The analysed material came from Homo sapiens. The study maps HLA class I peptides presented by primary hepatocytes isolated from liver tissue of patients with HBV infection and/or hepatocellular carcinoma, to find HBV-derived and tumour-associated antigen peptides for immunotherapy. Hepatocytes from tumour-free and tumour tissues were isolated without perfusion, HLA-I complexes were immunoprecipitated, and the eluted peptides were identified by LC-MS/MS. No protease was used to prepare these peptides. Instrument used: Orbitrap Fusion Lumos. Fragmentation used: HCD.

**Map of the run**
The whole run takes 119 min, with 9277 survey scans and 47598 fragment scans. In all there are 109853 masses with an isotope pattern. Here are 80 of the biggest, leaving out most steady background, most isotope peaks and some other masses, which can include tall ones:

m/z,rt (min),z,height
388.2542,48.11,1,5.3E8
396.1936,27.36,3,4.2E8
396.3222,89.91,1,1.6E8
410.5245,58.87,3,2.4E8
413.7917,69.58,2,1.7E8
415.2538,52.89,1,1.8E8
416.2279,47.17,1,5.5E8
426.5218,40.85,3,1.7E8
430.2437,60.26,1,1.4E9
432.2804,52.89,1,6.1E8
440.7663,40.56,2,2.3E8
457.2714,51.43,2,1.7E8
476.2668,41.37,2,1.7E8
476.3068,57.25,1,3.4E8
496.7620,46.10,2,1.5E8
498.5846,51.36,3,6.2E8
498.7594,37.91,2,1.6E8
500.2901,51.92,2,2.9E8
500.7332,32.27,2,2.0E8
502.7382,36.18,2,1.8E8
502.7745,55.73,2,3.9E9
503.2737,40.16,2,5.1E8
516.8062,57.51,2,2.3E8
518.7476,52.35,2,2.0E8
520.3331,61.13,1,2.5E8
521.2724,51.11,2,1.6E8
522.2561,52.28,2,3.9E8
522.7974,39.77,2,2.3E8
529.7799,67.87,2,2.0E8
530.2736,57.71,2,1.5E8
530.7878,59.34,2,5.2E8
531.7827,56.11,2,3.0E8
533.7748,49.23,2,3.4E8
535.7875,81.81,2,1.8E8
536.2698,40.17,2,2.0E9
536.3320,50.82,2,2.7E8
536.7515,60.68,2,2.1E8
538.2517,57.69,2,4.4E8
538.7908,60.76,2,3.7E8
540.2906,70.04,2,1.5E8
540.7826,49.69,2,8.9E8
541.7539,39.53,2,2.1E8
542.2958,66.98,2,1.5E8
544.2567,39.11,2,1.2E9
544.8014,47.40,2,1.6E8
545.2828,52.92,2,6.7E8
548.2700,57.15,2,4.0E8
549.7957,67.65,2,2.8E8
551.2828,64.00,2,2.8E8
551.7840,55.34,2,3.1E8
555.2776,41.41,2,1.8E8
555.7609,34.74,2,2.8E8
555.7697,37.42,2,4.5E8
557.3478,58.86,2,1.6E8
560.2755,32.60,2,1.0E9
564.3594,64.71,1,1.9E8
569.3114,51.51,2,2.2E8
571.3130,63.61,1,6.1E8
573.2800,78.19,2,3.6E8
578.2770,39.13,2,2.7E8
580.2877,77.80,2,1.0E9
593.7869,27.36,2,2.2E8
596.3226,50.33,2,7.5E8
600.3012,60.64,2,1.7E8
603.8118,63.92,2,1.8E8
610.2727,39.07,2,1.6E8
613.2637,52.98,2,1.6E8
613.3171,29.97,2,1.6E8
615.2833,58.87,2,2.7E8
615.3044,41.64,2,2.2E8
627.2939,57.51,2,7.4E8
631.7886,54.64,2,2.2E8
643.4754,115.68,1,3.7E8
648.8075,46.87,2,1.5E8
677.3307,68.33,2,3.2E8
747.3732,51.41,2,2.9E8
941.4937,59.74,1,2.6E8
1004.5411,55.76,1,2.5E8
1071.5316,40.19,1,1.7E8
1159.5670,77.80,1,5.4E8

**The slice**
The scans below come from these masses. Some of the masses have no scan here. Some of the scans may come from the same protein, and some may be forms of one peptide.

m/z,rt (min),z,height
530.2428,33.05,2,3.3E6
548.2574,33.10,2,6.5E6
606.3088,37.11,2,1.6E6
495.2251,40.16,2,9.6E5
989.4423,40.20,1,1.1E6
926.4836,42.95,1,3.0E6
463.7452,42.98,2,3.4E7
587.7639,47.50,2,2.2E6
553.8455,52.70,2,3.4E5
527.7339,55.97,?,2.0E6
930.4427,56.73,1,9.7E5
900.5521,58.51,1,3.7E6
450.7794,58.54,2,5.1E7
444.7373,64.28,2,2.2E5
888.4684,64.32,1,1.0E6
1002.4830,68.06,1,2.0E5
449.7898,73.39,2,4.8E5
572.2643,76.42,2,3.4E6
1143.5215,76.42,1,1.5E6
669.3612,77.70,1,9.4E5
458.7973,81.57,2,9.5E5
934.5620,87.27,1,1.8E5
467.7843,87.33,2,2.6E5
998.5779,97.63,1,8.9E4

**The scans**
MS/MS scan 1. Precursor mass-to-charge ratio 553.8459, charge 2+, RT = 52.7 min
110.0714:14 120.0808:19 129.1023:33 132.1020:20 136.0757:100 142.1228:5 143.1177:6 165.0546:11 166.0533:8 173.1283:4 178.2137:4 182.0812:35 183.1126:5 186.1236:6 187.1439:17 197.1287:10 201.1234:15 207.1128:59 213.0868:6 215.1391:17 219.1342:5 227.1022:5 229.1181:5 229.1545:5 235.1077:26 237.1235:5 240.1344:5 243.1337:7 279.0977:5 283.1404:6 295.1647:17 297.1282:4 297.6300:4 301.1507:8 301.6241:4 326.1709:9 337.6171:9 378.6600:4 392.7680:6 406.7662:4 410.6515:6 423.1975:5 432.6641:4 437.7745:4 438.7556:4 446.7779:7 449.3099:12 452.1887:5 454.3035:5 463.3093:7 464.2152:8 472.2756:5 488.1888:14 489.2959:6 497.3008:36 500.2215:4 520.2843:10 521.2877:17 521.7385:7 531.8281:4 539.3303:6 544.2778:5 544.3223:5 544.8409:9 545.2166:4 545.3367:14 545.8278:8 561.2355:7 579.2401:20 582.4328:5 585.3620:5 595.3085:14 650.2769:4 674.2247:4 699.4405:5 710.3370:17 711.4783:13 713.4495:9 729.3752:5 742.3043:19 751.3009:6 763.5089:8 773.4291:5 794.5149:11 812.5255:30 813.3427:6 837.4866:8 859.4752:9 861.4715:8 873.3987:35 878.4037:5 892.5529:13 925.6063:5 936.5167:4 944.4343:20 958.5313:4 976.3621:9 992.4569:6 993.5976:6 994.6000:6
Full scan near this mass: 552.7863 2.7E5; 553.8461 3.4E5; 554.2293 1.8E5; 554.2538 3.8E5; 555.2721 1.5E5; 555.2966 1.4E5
Plausible peptides: {"LTEKLKVLY": "confident"}
Source protein: TBC1 domain family member 9B (TBC1D9B, Q66K14)
Peak labels: Y immonium 136.0757, y8 2+ 497.3008, y1 182.0812, b7 812.5255, b2 215.1391, y2 295.1647, a2 187.1439, precursor-NH3 2+ 545.3367, y7 892.5529, b7-H2O 794.5149, b2-H2O 197.1287, b6 713.4495, precursor-H2O 2+ 544.8409, b3-H2O 326.1709, y6 763.5089, b8 2+ 463.3093, y7 2+ 446.7779, y8 13C 994.6000, y8 993.5976, b5 585.3620, b4 472.2756, b8-H2O 2+ 454.3035, b8 925.6063, b7 2+ 406.7662, y7-H2O 2+ 437.7745

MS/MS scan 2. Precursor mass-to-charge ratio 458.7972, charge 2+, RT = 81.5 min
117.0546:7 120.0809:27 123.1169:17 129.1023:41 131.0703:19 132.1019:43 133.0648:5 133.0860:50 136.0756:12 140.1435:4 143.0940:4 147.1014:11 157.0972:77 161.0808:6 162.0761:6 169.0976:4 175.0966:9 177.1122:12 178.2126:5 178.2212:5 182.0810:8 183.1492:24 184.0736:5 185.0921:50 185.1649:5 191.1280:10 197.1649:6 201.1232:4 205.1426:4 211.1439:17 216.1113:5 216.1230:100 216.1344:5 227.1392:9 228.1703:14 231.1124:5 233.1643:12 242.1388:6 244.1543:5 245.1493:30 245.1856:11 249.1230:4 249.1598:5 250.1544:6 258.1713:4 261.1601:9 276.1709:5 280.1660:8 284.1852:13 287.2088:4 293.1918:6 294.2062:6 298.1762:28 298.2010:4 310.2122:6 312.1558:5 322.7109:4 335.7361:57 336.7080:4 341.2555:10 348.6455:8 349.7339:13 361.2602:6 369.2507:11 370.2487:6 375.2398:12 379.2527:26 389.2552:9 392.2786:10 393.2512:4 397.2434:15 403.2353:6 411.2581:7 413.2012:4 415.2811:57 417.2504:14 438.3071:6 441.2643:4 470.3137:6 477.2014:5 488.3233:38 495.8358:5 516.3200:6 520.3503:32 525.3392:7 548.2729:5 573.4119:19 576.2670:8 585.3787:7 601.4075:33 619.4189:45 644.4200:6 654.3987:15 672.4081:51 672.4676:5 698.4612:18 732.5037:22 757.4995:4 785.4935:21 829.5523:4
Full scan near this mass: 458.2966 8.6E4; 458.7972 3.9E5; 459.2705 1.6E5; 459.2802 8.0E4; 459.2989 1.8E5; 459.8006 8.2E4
Plausible peptides: {"SPLVKFIL": "confident"}
Source protein: Opioid growth factor receptor-like protein 1 (OGFRL1, Q5TC84)
Peak labels: a2 157.0972, y7 2+ 415.2811, b6 672.4081, b2 185.0921, y5 619.4189, y1 132.1019, internal LVKF 488.3233, y4 520.3503, b3 298.1762, F immonium 120.0809, y6 732.5037, b7 785.4935, internal PLVKFI 698.4612, b4 397.2434, b6-H2O 654.3987, internal VKF 375.2398, y2 245.1856, a4 369.2507, internal LVK 341.2555, internal KFI 389.2552, b3-H2O 280.1660, b5 525.3392, internal PLVKF 585.3787, internal PLVK 438.3071, y5 2+ 310.2122, a7 757.4995, b7 2+ 393.2512, b6 2+ 336.7080, y7 829.5523

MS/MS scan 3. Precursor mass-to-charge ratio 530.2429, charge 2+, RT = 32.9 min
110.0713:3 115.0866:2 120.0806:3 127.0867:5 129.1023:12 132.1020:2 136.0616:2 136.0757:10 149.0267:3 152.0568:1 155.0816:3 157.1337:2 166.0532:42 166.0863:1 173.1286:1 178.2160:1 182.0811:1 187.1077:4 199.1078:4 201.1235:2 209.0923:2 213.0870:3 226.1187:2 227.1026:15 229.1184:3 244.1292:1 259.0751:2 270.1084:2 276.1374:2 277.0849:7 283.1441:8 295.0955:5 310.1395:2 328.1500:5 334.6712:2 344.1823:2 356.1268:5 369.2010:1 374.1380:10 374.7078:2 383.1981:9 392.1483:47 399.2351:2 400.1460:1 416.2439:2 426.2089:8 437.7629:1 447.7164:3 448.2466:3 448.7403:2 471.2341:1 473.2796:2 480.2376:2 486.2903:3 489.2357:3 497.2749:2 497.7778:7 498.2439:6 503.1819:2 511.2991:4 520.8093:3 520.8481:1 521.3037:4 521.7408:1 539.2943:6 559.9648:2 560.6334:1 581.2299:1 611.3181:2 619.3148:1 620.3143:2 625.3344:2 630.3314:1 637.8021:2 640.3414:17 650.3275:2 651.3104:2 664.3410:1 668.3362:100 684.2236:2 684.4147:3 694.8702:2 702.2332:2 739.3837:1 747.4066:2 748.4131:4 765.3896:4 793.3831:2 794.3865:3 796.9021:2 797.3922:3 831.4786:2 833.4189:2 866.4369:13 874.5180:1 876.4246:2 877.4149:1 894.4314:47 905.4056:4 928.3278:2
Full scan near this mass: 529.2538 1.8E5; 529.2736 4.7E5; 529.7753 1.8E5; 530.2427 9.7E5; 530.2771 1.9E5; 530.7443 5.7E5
Plausible peptides: {"GPDRLEPEM(ox)": "confident"}
Source protein: NGFI-A-binding protein 2 (NAB2, Q15742)
Peak labels: b6 668.3362, b8 894.4314, y3 392.1483, y1 166.0532, a6 640.3414, internal EP 227.1026, a8 866.4369, y3-H2O 374.1380, b7 2+ 383.1981, b4 426.2089, y2-H2O 277.0849, precursor-CH4SO 2+ 498.2439, b5 539.2943, y3-CH4SO 328.1500, y2 295.0955, a2 127.0867, b7 765.3896, a5 511.2991, y7 905.4056, internal EP-CO 199.1078, b8 2+ 447.7164, b2 155.0816, internal PD 213.0870, b6-NH3 651.3104, internal RLE 399.2351, b6 2+ 334.6712, b8-H2O 876.4246, b6-H2O 650.3275, internal PDRLE 611.3181, b3 270.1084, internal EP-H2O 209.0923, y4-H2O 503.1819

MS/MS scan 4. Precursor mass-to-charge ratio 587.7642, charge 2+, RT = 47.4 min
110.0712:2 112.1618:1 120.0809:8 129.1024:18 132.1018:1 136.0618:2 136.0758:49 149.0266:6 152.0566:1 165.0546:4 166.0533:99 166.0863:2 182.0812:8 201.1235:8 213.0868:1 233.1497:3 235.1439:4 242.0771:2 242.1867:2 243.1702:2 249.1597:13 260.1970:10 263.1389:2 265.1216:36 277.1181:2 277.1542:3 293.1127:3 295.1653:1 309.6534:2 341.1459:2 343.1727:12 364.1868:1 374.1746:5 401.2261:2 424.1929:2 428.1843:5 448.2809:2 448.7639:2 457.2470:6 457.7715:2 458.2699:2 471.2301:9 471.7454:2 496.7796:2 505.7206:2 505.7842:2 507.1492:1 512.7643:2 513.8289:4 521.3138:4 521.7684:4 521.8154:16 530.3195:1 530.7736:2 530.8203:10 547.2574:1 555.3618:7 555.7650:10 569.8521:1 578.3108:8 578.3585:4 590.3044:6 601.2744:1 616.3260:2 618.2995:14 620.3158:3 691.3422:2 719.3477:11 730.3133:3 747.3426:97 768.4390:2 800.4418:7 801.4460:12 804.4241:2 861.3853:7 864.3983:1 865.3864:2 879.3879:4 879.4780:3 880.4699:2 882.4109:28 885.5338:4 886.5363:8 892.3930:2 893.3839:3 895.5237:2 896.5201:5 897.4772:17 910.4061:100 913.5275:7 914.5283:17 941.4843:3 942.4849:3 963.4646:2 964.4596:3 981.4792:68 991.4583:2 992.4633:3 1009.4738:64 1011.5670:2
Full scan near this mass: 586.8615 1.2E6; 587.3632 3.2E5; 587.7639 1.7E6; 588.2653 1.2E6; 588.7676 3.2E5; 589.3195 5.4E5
Plausible peptides: {"RADQFEYVM(ox)": "confident"}
Source protein: DNA-directed RNA polymerases I, II, and III subunit RPABC3 (POLR2H, P52434)
Peak labels: b7 910.4061, y1 166.0533, b6 747.3426, a8 981.4792, b8 1009.4738, Y immonium 136.0758, y2 265.1216, a7 882.4109, b5 618.2995, b3 343.1727, a6 719.3477, precursor-CH4SO 2+ 555.7650, b4 471.2301, y2-CH4SO 201.1235, F immonium 120.0809, a5 590.3044, b6 2+ 374.1746, y3 428.1843, internal YV-CO 235.1439, b7-NH3 893.3839, b6-NH3 730.3133, internal EY 293.1127, b8-H2O 991.4583, b7-H2O 892.3930, internal FE 277.1181, b5 2+ 309.6534, internal YV 263.1389, y3-CH4SO 364.1868, b5-NH3 601.2744

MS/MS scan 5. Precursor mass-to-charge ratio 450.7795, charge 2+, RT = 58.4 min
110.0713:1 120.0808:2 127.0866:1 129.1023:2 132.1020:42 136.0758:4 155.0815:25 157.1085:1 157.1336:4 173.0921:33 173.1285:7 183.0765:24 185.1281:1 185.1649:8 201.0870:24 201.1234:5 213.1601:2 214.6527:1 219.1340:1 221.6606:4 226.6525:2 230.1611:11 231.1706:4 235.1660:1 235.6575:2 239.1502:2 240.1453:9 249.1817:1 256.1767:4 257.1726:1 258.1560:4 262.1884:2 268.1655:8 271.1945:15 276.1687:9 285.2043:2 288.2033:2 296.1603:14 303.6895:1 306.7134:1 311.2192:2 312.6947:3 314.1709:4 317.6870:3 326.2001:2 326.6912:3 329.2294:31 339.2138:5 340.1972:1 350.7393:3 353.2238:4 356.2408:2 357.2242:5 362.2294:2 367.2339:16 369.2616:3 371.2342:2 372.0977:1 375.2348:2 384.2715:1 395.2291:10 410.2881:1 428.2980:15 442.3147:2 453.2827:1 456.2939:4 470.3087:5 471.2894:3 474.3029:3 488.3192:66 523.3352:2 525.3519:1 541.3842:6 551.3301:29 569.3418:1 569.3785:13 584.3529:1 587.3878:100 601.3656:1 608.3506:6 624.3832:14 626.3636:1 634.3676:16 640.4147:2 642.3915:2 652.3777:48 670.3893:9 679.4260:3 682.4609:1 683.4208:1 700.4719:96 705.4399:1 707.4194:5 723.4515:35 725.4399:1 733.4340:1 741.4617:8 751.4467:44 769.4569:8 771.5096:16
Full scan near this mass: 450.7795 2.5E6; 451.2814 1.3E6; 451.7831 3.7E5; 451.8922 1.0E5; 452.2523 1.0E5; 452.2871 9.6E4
Plausible peptides: {"EALVRTVL": "confident"}
Source protein: Catenin beta-1 (CTNNB1, P35222)
Peak labels: y5 587.3878, y6 700.4719, y4 488.3192, b6-H2O 652.3777, b7-H2O 751.4467, y1 132.1020, a2 173.0921, b5-H2O 551.3301, b2 201.0870, b2-H2O 183.0765, y7 771.5096, b3-H2O 296.1603, y5-H2O 569.3785, internal RT-CO 230.1611, b4-H2O 395.2291, b6 670.3893, b5-H2O 2+ 276.1687, internal RT-H2O 240.1453, a7 741.4617, b7 769.4569, internal TV-CO 173.1285, y4-H2O 470.3087, internal VRT-H2O 339.2138, internal VRT 357.2242, internal TV 201.1234, y2 231.1706, internal VR 256.1767, internal RT 258.1560, b3 314.1709, internal VRTV 456.2939, internal AL-CO 157.1336, internal LVR 369.2616, y6 2+ 350.7393, y4-NH3 471.2894, b6-H2O 2+ 326.6912, y2-H2O 213.1601, a6 642.3915, y4-H2O 2+ 235.6575, y6-H2O 682.4609, b5 569.3418, internal AL 185.1281

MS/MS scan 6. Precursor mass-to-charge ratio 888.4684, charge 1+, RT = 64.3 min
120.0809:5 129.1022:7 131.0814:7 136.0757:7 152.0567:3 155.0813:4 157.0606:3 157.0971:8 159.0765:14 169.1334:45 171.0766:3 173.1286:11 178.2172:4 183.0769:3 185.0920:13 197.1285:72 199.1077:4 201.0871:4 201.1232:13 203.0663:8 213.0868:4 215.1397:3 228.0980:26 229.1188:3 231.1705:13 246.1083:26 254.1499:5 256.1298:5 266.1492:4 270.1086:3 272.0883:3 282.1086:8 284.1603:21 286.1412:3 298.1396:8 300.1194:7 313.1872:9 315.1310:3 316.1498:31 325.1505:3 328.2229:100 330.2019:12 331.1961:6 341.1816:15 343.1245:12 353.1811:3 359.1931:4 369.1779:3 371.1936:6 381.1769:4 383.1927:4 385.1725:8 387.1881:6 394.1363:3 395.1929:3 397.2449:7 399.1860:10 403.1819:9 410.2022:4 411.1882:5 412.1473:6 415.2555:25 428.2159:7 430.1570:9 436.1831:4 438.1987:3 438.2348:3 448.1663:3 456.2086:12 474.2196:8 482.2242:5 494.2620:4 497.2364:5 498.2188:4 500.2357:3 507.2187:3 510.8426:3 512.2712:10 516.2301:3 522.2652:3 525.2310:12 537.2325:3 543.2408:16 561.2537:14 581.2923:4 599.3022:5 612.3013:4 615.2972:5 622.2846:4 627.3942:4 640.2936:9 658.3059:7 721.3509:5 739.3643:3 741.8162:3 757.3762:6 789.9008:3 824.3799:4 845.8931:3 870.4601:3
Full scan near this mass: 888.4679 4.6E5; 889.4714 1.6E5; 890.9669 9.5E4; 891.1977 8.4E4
Plausible peptides: {"SASLDSPVL": "confident"}
Source protein: Nuclear receptor coactivator 7 (NCOA7, Q8NI08)
Peak labels: y3 328.2229, internal SLD 316.1498, b3 246.1083, y4 415.2555, internal SPV 284.1603, b6-H2O 543.2408, b4-H2O 341.1816, b6 561.2537, b2 159.0765, y2 231.1705, b5-H2O 456.2086, internal DSPV 399.1860, y5-H2O 512.2712, internal SLDS 403.1819, b7-H2O 640.2936, b5 474.2196, internal DSP-H2O 282.1086, internal SLD-H2O 298.1396, b7 658.3059, a2 131.0814, internal DSP 300.1194, y4-H2O 397.2449, internal ASLD 387.1881, b8 757.3762, a4 331.1961, internal SPV-H2O 266.1492, b4 359.1931, b8-H2O 739.3643, precursor-H2O 870.4601

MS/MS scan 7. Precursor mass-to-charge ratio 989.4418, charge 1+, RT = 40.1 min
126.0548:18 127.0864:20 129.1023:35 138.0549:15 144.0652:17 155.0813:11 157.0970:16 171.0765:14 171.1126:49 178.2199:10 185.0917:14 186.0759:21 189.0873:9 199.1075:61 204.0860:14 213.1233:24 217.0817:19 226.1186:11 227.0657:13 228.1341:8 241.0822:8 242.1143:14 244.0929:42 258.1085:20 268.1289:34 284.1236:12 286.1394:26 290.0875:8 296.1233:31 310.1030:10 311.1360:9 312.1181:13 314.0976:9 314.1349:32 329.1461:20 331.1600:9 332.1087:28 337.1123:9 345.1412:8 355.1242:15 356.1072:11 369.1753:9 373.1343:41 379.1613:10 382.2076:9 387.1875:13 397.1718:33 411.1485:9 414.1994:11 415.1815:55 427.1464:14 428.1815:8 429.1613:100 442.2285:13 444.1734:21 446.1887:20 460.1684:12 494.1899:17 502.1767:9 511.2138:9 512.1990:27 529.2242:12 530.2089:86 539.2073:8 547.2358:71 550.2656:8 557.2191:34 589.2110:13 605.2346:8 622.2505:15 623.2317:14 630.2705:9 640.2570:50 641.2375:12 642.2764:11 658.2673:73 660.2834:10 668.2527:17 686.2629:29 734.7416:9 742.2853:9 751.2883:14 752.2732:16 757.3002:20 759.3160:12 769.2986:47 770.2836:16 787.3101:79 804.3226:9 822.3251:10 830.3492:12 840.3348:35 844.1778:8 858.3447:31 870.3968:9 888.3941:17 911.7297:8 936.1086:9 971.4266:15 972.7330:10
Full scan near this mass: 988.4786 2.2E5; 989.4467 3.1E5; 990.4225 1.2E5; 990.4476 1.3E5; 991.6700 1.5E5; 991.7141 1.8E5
Plausible peptides: {"TPSEDQEAL": "confident"}
Source protein: Lysine-specific demethylase 2B (KDM2B, Q8NHM5)
Peak labels: internal PSED 429.1613, b5 530.2089, b7 787.3101, b6 658.2673, b2 199.1075, b4 415.1815, b6-H2O 640.2570, a2 171.1126, b7-H2O 769.2986, internal EDQ 373.1343, b8-H2O 840.3348, internal PSEDQ 557.2191, b4-H2O 397.1718, internal PSE 314.1349, internal PSE-H2O 296.1233, b8 858.3447, internal PSEDQE 686.2629, internal SED 332.1087, b5-H2O 512.1990, b3 286.1394, internal DQEA 444.1734, internal QEA 329.1461, y8 888.3941, b7-NH3 770.2836, precursor-H2O 971.4266, internal EDQ-H2O 355.1242, a4 387.1875, y4-H2O 442.2285, a8 830.3492, a7 759.3160, internal SEDQ 460.1684, b6-NH3 641.2375, a6 630.2705, internal SED-H2O 314.0976, internal QEA-H2O 311.1360, internal EDQE 502.1767

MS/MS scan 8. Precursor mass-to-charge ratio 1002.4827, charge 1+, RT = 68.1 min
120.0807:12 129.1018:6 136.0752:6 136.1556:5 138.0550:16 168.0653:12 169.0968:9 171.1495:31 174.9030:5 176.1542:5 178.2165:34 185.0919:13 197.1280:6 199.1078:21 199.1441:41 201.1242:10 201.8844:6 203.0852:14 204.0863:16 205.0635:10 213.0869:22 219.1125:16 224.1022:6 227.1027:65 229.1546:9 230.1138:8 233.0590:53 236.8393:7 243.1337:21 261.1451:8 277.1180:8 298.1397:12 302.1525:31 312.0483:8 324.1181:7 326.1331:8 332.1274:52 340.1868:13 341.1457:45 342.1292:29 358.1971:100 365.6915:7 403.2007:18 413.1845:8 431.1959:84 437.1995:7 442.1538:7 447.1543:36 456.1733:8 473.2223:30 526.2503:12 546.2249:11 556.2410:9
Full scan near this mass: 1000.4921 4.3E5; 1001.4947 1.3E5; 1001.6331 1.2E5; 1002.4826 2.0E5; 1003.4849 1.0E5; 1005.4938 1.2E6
Plausible peptides: {"VVCEVDPEL": "confident"}
Source protein: Glia maturation factor gamma (GMFG, O60234)
Peak labels: y3 358.1971, b4 431.1959, internal VCE 332.1274, b2 199.1441, internal CEVD 447.1543, b3 302.1525, a2 171.1495, y4 473.2223, internal DPE 342.1292, y2-H2O 243.1337, a4 403.2007, y3-H2O 340.1868, y2 261.1451, b4-H2O 413.1845, internal DPE-H2O 324.1181

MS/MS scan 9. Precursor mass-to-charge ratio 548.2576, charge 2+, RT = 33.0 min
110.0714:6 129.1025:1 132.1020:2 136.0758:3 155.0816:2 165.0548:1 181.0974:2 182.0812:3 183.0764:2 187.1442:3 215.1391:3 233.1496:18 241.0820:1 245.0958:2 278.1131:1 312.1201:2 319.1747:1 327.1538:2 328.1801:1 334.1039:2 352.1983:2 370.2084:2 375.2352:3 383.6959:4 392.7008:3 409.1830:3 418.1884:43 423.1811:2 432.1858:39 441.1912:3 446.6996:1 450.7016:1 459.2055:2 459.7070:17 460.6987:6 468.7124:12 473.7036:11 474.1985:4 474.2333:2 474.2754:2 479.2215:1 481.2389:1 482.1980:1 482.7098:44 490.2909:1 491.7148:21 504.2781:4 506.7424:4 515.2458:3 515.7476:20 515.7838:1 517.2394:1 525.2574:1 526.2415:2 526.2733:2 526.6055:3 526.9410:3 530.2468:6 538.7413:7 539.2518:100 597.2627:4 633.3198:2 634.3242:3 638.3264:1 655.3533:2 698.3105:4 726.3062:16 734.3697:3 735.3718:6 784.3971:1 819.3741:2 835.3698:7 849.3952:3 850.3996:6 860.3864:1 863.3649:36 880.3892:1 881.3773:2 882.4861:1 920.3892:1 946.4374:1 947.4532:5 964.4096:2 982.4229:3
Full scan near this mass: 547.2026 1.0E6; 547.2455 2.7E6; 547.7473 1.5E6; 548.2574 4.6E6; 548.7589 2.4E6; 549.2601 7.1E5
Plausible peptides: {"(pyro)-QAEEREHTL": "confident"}
Source protein: TRIO and F-actin-binding protein (TRIOBP, Q9H2D6)
Peak labels: precursor-H2O 2+ 539.2518, b8 2+ 482.7098, b7 2+ 432.1858, b7 863.3649, y2 233.1496, b6 726.3062, b8-H2O 2+ 473.7036, a7 835.3698, H immonium 110.0714, a6 698.3105, y6-H2O 2+ 383.6959, b8-NH3 2+ 474.1985, b5 597.2627, y2-H2O 215.1391, y6 2+ 392.7008, y1 132.1020, y5 655.3533, y3-H2O 352.1983, b2 183.0764, y3 370.2084, b7-H2O 2+ 423.1811, b8 964.4096, b3 312.1201, a2 155.0816, y6 784.3971, y5 2+ 328.1801, y4-H2O 481.2389, y5-H2O 2+ 319.1747, y5-NH3 638.3264
Likely co-fragmented peptide: M(ox)PDTEESRL, 2+, precursor 547.24. Ions: b2 245.0958, y3 375.2352, y4 504.2781, y5 633.3198, y6 734.3697, y7 849.3952

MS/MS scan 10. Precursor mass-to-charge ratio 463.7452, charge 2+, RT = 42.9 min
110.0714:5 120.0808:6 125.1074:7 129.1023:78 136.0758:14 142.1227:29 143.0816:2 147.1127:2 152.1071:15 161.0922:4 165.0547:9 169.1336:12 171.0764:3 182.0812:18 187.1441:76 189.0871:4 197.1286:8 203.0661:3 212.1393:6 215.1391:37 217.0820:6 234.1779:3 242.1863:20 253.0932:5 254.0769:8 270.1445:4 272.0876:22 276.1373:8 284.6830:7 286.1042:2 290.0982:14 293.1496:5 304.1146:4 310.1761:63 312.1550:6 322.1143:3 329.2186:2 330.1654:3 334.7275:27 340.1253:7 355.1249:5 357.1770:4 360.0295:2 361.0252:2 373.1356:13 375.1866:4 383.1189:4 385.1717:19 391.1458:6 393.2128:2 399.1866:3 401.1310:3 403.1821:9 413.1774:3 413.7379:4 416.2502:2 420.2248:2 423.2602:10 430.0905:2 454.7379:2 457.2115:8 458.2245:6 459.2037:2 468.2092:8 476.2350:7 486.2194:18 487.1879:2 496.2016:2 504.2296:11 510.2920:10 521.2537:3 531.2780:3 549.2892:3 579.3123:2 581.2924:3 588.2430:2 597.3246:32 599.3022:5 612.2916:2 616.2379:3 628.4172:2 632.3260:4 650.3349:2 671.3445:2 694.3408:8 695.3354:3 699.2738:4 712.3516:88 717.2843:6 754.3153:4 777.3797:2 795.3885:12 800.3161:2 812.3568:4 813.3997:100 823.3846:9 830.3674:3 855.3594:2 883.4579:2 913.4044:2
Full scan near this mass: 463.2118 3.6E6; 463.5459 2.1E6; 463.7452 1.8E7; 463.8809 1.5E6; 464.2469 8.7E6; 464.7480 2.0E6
Plausible peptides: {"LTDSSLKY": "confident"}
Source protein: TRIO and F-actin-binding protein (TRIOBP, Q9H2D6)
Peak labels: y7 813.3997, y6 712.3516, a2 187.1441, y2 310.1761, b2 215.1391, y5 597.3246, internal DSS-H2O 272.0876, internal LK 242.1863, b5-H2O 486.2194, y1 182.0812, Y immonium 136.0758, internal DSS 290.0982, y7-H2O 795.3885, b5 504.2296, y4 510.2920, y3 423.2602, internal DSSL 403.1821, b2-H2O 197.1286, y6-H2O 694.3408, a5 476.2350, internal TDSS 391.1458, internal TD 217.0820, b3-H2O 312.1550, y2-NH3 293.1496, b6-H2O 599.3022, internal TD-CO 189.0871, internal TDS 304.1146, internal DS 203.0661, b3 330.1654, b4-H2O 399.1866, internal TDS-H2O 286.1042, internal SSLK 416.2502, precursor-H2O 2+ 454.7379, internal SLK 329.2186, y5-H2O 579.3123

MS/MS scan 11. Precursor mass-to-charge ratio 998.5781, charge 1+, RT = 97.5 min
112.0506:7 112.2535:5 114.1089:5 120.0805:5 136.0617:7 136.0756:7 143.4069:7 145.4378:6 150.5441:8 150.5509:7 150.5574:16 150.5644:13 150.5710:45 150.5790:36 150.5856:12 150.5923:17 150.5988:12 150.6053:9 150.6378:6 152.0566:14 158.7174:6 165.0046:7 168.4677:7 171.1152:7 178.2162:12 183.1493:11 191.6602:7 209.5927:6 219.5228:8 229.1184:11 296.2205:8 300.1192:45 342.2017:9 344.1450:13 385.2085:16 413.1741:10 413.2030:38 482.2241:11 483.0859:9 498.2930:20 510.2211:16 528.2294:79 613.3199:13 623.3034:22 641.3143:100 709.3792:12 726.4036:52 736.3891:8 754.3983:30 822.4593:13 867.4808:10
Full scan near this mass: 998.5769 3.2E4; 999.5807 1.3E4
Plausible peptides: {"DSPDLLLLL": "likely", "DSPLDLLLL": "unlikely"}
The order of two neighbouring residues is in doubt.
Source protein: Negative elongation factor B (NELFB, Q8WX92), if the peptide is right
Peak labels for the leading candidate: b6 641.3143, b5 528.2294, a7 726.4036, b3 300.1192, internal SPDL 413.2030, b7 754.3983, b6-H2O 623.3034, b5-H2O 510.2211, a6 613.3199, b8 867.4808, internal DLL 342.2017, b7-H2O 736.3891

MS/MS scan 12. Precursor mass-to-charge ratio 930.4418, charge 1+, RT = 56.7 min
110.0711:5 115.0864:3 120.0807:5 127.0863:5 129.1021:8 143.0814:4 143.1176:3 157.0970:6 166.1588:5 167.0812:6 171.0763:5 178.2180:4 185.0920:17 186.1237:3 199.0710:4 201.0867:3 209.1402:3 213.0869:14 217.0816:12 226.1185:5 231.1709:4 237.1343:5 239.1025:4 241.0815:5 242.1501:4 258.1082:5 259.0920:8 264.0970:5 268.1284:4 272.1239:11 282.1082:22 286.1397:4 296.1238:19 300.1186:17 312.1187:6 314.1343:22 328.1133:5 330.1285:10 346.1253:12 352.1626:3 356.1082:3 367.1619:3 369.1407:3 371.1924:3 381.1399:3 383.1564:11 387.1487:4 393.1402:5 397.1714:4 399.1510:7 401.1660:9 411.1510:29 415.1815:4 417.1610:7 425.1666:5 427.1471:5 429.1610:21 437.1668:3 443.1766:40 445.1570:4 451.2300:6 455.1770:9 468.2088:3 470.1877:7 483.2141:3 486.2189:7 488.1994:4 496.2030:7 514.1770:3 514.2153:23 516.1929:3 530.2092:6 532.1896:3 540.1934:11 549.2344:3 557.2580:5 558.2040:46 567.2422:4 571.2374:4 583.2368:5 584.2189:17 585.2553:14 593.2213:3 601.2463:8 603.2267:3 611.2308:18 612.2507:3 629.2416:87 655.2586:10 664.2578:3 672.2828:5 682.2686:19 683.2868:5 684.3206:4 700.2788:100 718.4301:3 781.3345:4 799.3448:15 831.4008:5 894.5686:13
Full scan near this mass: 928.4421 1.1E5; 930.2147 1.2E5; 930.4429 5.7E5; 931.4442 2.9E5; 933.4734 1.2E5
Plausible peptides: {"DPSEEAAVL": "likely", "PSEEDAAIV": "unlikely"}
More than one peptide fits the precursor and some of the fragments.
Source protein: Arginyl-tRNA--protein transferase 1 (ATE1, O95260), if the peptide is right
Peak labels for the leading candidate: b7 700.2788, b6 629.2416, b5 558.2040, internal PSEE 443.1766, b4-H2O 411.1510, internal PSEEA 514.2153, internal PSE 314.1343, b4 429.1610, b7-H2O 682.2686, internal PSE-H2O 296.1238, b6-H2O 611.2308, a2 185.0920, b3 300.1186, b8 799.3448, internal PSEEAA 585.2553, b2 213.0869, internal SEE 346.1253, internal SE 217.0816, b5-H2O 540.1934, a3 272.1239, internal EEA 330.1285, a4 401.1660, internal EE 259.0920, a6 601.2463, internal SEEA 417.1610, internal EEA-H2O 312.1187, a5 530.2092, internal SEE-H2O 328.1133, internal EE-H2O 241.0815, a7 672.2828, internal SE-H2O 199.0710, internal AA 143.0814, y2 231.1709, internal AAV 242.1501, b8-H2O 781.3345, internal EA 201.0867, internal AA-CO 115.0864, internal EAAV 371.1924

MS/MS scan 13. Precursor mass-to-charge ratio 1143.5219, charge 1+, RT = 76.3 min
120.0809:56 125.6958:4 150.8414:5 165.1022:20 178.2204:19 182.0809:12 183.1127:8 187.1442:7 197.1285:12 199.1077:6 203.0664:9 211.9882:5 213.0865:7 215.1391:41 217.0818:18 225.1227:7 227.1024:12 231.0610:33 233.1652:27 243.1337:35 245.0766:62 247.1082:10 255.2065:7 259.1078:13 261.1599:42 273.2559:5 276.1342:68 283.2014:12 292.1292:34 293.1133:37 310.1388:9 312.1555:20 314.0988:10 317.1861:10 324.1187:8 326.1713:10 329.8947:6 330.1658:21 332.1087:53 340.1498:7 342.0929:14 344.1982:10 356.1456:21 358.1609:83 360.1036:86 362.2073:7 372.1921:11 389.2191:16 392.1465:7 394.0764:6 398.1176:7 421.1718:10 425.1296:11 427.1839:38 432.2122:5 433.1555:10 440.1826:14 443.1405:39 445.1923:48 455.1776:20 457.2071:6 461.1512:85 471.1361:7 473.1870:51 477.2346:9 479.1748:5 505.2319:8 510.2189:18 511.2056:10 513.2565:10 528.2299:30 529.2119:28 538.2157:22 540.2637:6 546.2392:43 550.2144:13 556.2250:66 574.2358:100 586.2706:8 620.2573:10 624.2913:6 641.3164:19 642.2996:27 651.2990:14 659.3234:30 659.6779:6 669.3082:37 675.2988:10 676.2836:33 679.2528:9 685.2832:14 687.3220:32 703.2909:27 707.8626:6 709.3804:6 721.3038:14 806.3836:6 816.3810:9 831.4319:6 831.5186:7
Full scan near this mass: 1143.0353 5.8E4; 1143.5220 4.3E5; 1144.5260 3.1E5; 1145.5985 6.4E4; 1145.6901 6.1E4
Plausible peptides: {"LTDDELFQY": "confident"}
Source protein: Phosphatidylinositol 4,5-bisphosphate 3-kinase catalytic subunit delta isoform (PIK3CD, O00329)
Peak labels: b5 574.2358, internal DDE 360.1036, internal TDDE 461.1512, internal DEL 358.1609, b5-H2O 556.2250, F immonium 120.0809, internal TDD 332.1087, internal DDEL 473.1870, b4 445.1923, a5 546.2392, b2 215.1391, b4-H2O 427.1839, b6-H2O 669.3082, y2-H2O 292.1292, b6 687.3220, a6 659.3234, b3 330.1658, internal LFQ 389.2191, internal DDE-H2O 342.0929, y1 182.0809, internal TDD-H2O 314.0988, b7-H2O 816.3810, y2 310.1388, internal DELF 505.2319, a2 187.1442, internal DEL-H2O 340.1498, y3 457.2071

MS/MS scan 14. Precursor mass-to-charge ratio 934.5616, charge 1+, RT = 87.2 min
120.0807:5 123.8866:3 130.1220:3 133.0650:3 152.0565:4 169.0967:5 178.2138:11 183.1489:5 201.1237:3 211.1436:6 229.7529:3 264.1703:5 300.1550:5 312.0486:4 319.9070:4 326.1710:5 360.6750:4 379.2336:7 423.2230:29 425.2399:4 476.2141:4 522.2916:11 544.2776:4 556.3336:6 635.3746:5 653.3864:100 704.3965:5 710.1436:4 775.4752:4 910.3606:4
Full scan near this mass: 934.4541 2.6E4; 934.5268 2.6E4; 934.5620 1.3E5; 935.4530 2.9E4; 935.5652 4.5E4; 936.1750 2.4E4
Plausible peptides: {"IPAPPLDVL": "confident"}
Source protein: Bromodomain-containing protein 1 (BRD1, O95696)
Peak labels: y6 653.3864, internal PPLD 423.2230, internal PPLDV 522.2916, b4 379.2336, b2 211.1436, y5 556.3336, a2 183.1489, internal PA 169.0967, internal PLD 326.1710, y6-H2O 635.3746, b7 704.3965, internal PLDV 425.2399

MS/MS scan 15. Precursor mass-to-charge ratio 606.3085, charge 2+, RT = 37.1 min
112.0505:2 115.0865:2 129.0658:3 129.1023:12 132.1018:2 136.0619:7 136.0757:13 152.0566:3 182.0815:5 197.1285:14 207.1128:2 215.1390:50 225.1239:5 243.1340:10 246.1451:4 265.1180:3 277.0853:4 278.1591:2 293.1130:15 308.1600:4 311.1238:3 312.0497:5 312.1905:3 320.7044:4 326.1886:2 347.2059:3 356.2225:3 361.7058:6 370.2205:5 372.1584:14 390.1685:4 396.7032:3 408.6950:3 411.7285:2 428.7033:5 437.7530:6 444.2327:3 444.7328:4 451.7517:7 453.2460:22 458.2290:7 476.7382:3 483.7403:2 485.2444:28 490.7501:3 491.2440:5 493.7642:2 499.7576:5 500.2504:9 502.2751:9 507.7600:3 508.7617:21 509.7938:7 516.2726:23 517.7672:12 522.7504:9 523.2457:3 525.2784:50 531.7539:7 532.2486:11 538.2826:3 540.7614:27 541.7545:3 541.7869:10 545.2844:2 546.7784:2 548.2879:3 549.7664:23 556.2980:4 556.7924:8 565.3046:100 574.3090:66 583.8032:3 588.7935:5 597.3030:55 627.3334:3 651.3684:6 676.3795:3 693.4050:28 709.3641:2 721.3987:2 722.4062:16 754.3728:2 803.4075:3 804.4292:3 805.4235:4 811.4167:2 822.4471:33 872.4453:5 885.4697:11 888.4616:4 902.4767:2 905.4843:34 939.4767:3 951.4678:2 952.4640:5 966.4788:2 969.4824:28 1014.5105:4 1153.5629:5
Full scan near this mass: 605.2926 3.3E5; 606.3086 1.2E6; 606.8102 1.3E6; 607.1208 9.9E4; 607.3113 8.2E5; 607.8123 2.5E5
Plausible peptides: {"EIM(ox)EKRYNL": "confident"}
Source protein: Enhancer of polycomb homolog 1 (EPC1, Q9H2F5)
Peak labels: y4 565.3046, precursor-CH4SO 2+ 574.3090, precursor-H2O 2+ 597.3030, a2 215.1390, y7-CH4SO 905.4843, y6 822.4471, y7 969.4824, y5 693.4050, y7 2+ 485.2444, b8 2+ 540.7614, y7-CH4SO 2+ 453.2460, b3-H2O 372.1584, Y immonium 136.0757, b8-NH3 2+ 532.2486, b2 243.1340, y8 2+ 541.7869, b8-H2O 2+ 531.7539, y7-NH3 952.4640, b2-H2O 225.1239, y2 246.1451, internal M(ox)E 277.0853, y6-NH3 805.4235, b3 390.1685, y5-NH3 676.3795, y4-NH3 548.2879, b6 803.4075, y6-H2O 804.4292, y5 2+ 347.2059, y1 132.1018, y7-H2O 951.4678, b7-CH4SO 902.4767, y6 2+ 411.7285, b7 2+ 483.7403, b7 966.4788

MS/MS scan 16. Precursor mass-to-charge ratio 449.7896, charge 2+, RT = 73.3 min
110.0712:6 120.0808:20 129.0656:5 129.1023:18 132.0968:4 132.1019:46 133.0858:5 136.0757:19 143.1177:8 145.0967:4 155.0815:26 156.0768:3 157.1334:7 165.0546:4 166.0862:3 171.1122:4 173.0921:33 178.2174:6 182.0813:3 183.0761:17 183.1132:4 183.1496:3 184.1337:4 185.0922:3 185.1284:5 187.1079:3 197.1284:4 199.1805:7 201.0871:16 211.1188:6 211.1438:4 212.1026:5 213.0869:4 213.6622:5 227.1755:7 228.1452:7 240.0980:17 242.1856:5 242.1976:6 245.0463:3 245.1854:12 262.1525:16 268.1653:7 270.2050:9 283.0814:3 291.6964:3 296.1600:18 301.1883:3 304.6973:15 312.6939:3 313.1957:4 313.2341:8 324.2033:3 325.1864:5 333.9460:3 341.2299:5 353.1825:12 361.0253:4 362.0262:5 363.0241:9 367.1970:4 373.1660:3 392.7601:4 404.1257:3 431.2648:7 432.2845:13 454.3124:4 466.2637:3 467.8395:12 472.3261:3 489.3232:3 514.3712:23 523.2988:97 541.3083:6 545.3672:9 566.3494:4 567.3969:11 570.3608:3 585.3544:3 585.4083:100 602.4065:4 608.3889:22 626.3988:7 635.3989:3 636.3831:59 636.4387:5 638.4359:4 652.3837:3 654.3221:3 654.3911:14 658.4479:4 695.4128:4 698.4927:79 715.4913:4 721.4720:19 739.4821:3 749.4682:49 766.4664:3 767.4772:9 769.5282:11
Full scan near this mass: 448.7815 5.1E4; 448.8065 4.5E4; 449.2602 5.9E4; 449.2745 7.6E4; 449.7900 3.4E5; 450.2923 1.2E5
Plausible peptides: {"EALARLLL": "confident"}
Source protein: Phosphatidylinositol 4,5-bisphosphate 3-kinase catalytic subunit delta isoform (PIK3CD, O00329)
Peak labels: y5 585.4083, b5-H2O 523.2988, y6 698.4927, b6-H2O 636.3831, b7-H2O 749.4682, y1 132.1019, a2 173.0921, y4 514.3712, b3-H2O 296.1600, b2-H2O 183.0761, b5-H2O 2+ 262.1525, b2 201.0871, b6 654.3911, y2 245.1854, y7 769.5282, b7 767.4772, a6 626.3988, y2-H2O 227.1755, internal AL-CO 157.1334, internal AR 228.1452, b5 541.3083, internal LAR 341.2299, internal AL 185.1284, b4-H2O 367.1970, internal LARL 454.3124, a7 739.4821

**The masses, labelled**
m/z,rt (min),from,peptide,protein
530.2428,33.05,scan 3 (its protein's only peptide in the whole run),GPDRLEPEM(ox),NAB2 (rests on one peptide)
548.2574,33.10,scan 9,(pyro)-QAEEREHTL,TRIOBP
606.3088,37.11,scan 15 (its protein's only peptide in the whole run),EIM(ox)EKRYNL,EPC1 (rests on one peptide)
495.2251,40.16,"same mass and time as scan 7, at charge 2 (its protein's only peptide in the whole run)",TPSEDQEAL,KDM2B (rests on one peptide)
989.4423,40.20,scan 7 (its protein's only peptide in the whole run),TPSEDQEAL,KDM2B (rests on one peptide)
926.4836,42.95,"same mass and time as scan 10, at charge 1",LTDSSLKY,TRIOBP
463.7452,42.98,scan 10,LTDSSLKY,TRIOBP
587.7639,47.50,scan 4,RADQFEYVM(ox),POLR2H
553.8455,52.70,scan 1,LTEKLKVLY,TBC1D9B
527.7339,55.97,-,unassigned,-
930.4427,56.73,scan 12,DPSEEAAVL (uncertain),"ATE1, if the peptide is right"
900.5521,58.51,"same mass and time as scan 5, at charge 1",EALVRTVL,CTNNB1
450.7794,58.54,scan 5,EALVRTVL,CTNNB1
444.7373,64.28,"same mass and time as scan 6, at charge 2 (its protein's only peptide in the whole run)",SASLDSPVL,NCOA7 (rests on one peptide)
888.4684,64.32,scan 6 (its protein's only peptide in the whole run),SASLDSPVL,NCOA7 (rests on one peptide)
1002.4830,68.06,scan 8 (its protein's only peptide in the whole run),VVCEVDPEL,GMFG (rests on one peptide)
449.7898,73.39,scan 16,EALARLLL,PIK3CD
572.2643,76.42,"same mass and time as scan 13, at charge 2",LTDDELFQY,PIK3CD
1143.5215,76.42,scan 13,LTDDELFQY,PIK3CD
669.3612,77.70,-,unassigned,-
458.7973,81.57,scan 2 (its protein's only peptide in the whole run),SPLVKFIL,OGFRL1 (rests on one peptide)
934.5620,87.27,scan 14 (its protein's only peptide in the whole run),IPAPPLDVL,BRD1 (rests on one peptide)
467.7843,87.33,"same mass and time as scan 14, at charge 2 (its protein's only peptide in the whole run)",IPAPPLDVL,BRD1 (rests on one peptide)
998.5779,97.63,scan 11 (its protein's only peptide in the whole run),DSPDLLLLL (uncertain),"NELFB, if the peptide is right (rests on one peptide)"

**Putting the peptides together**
- Scans 9 and 10: 2 peptides of TRIO and F-actin-binding protein (TRIOBP, Q9H2D6). These scans cover residues 1814-1821 and 2222-2230 of its 2365 residues.
- Scans 13 and 16: 2 peptides of Phosphatidylinositol 4,5-bisphosphate 3-kinase catalytic subunit delta isoform (PIK3CD, O00329). These scans cover residues 544-551 and 603-611 of its 1044 residues.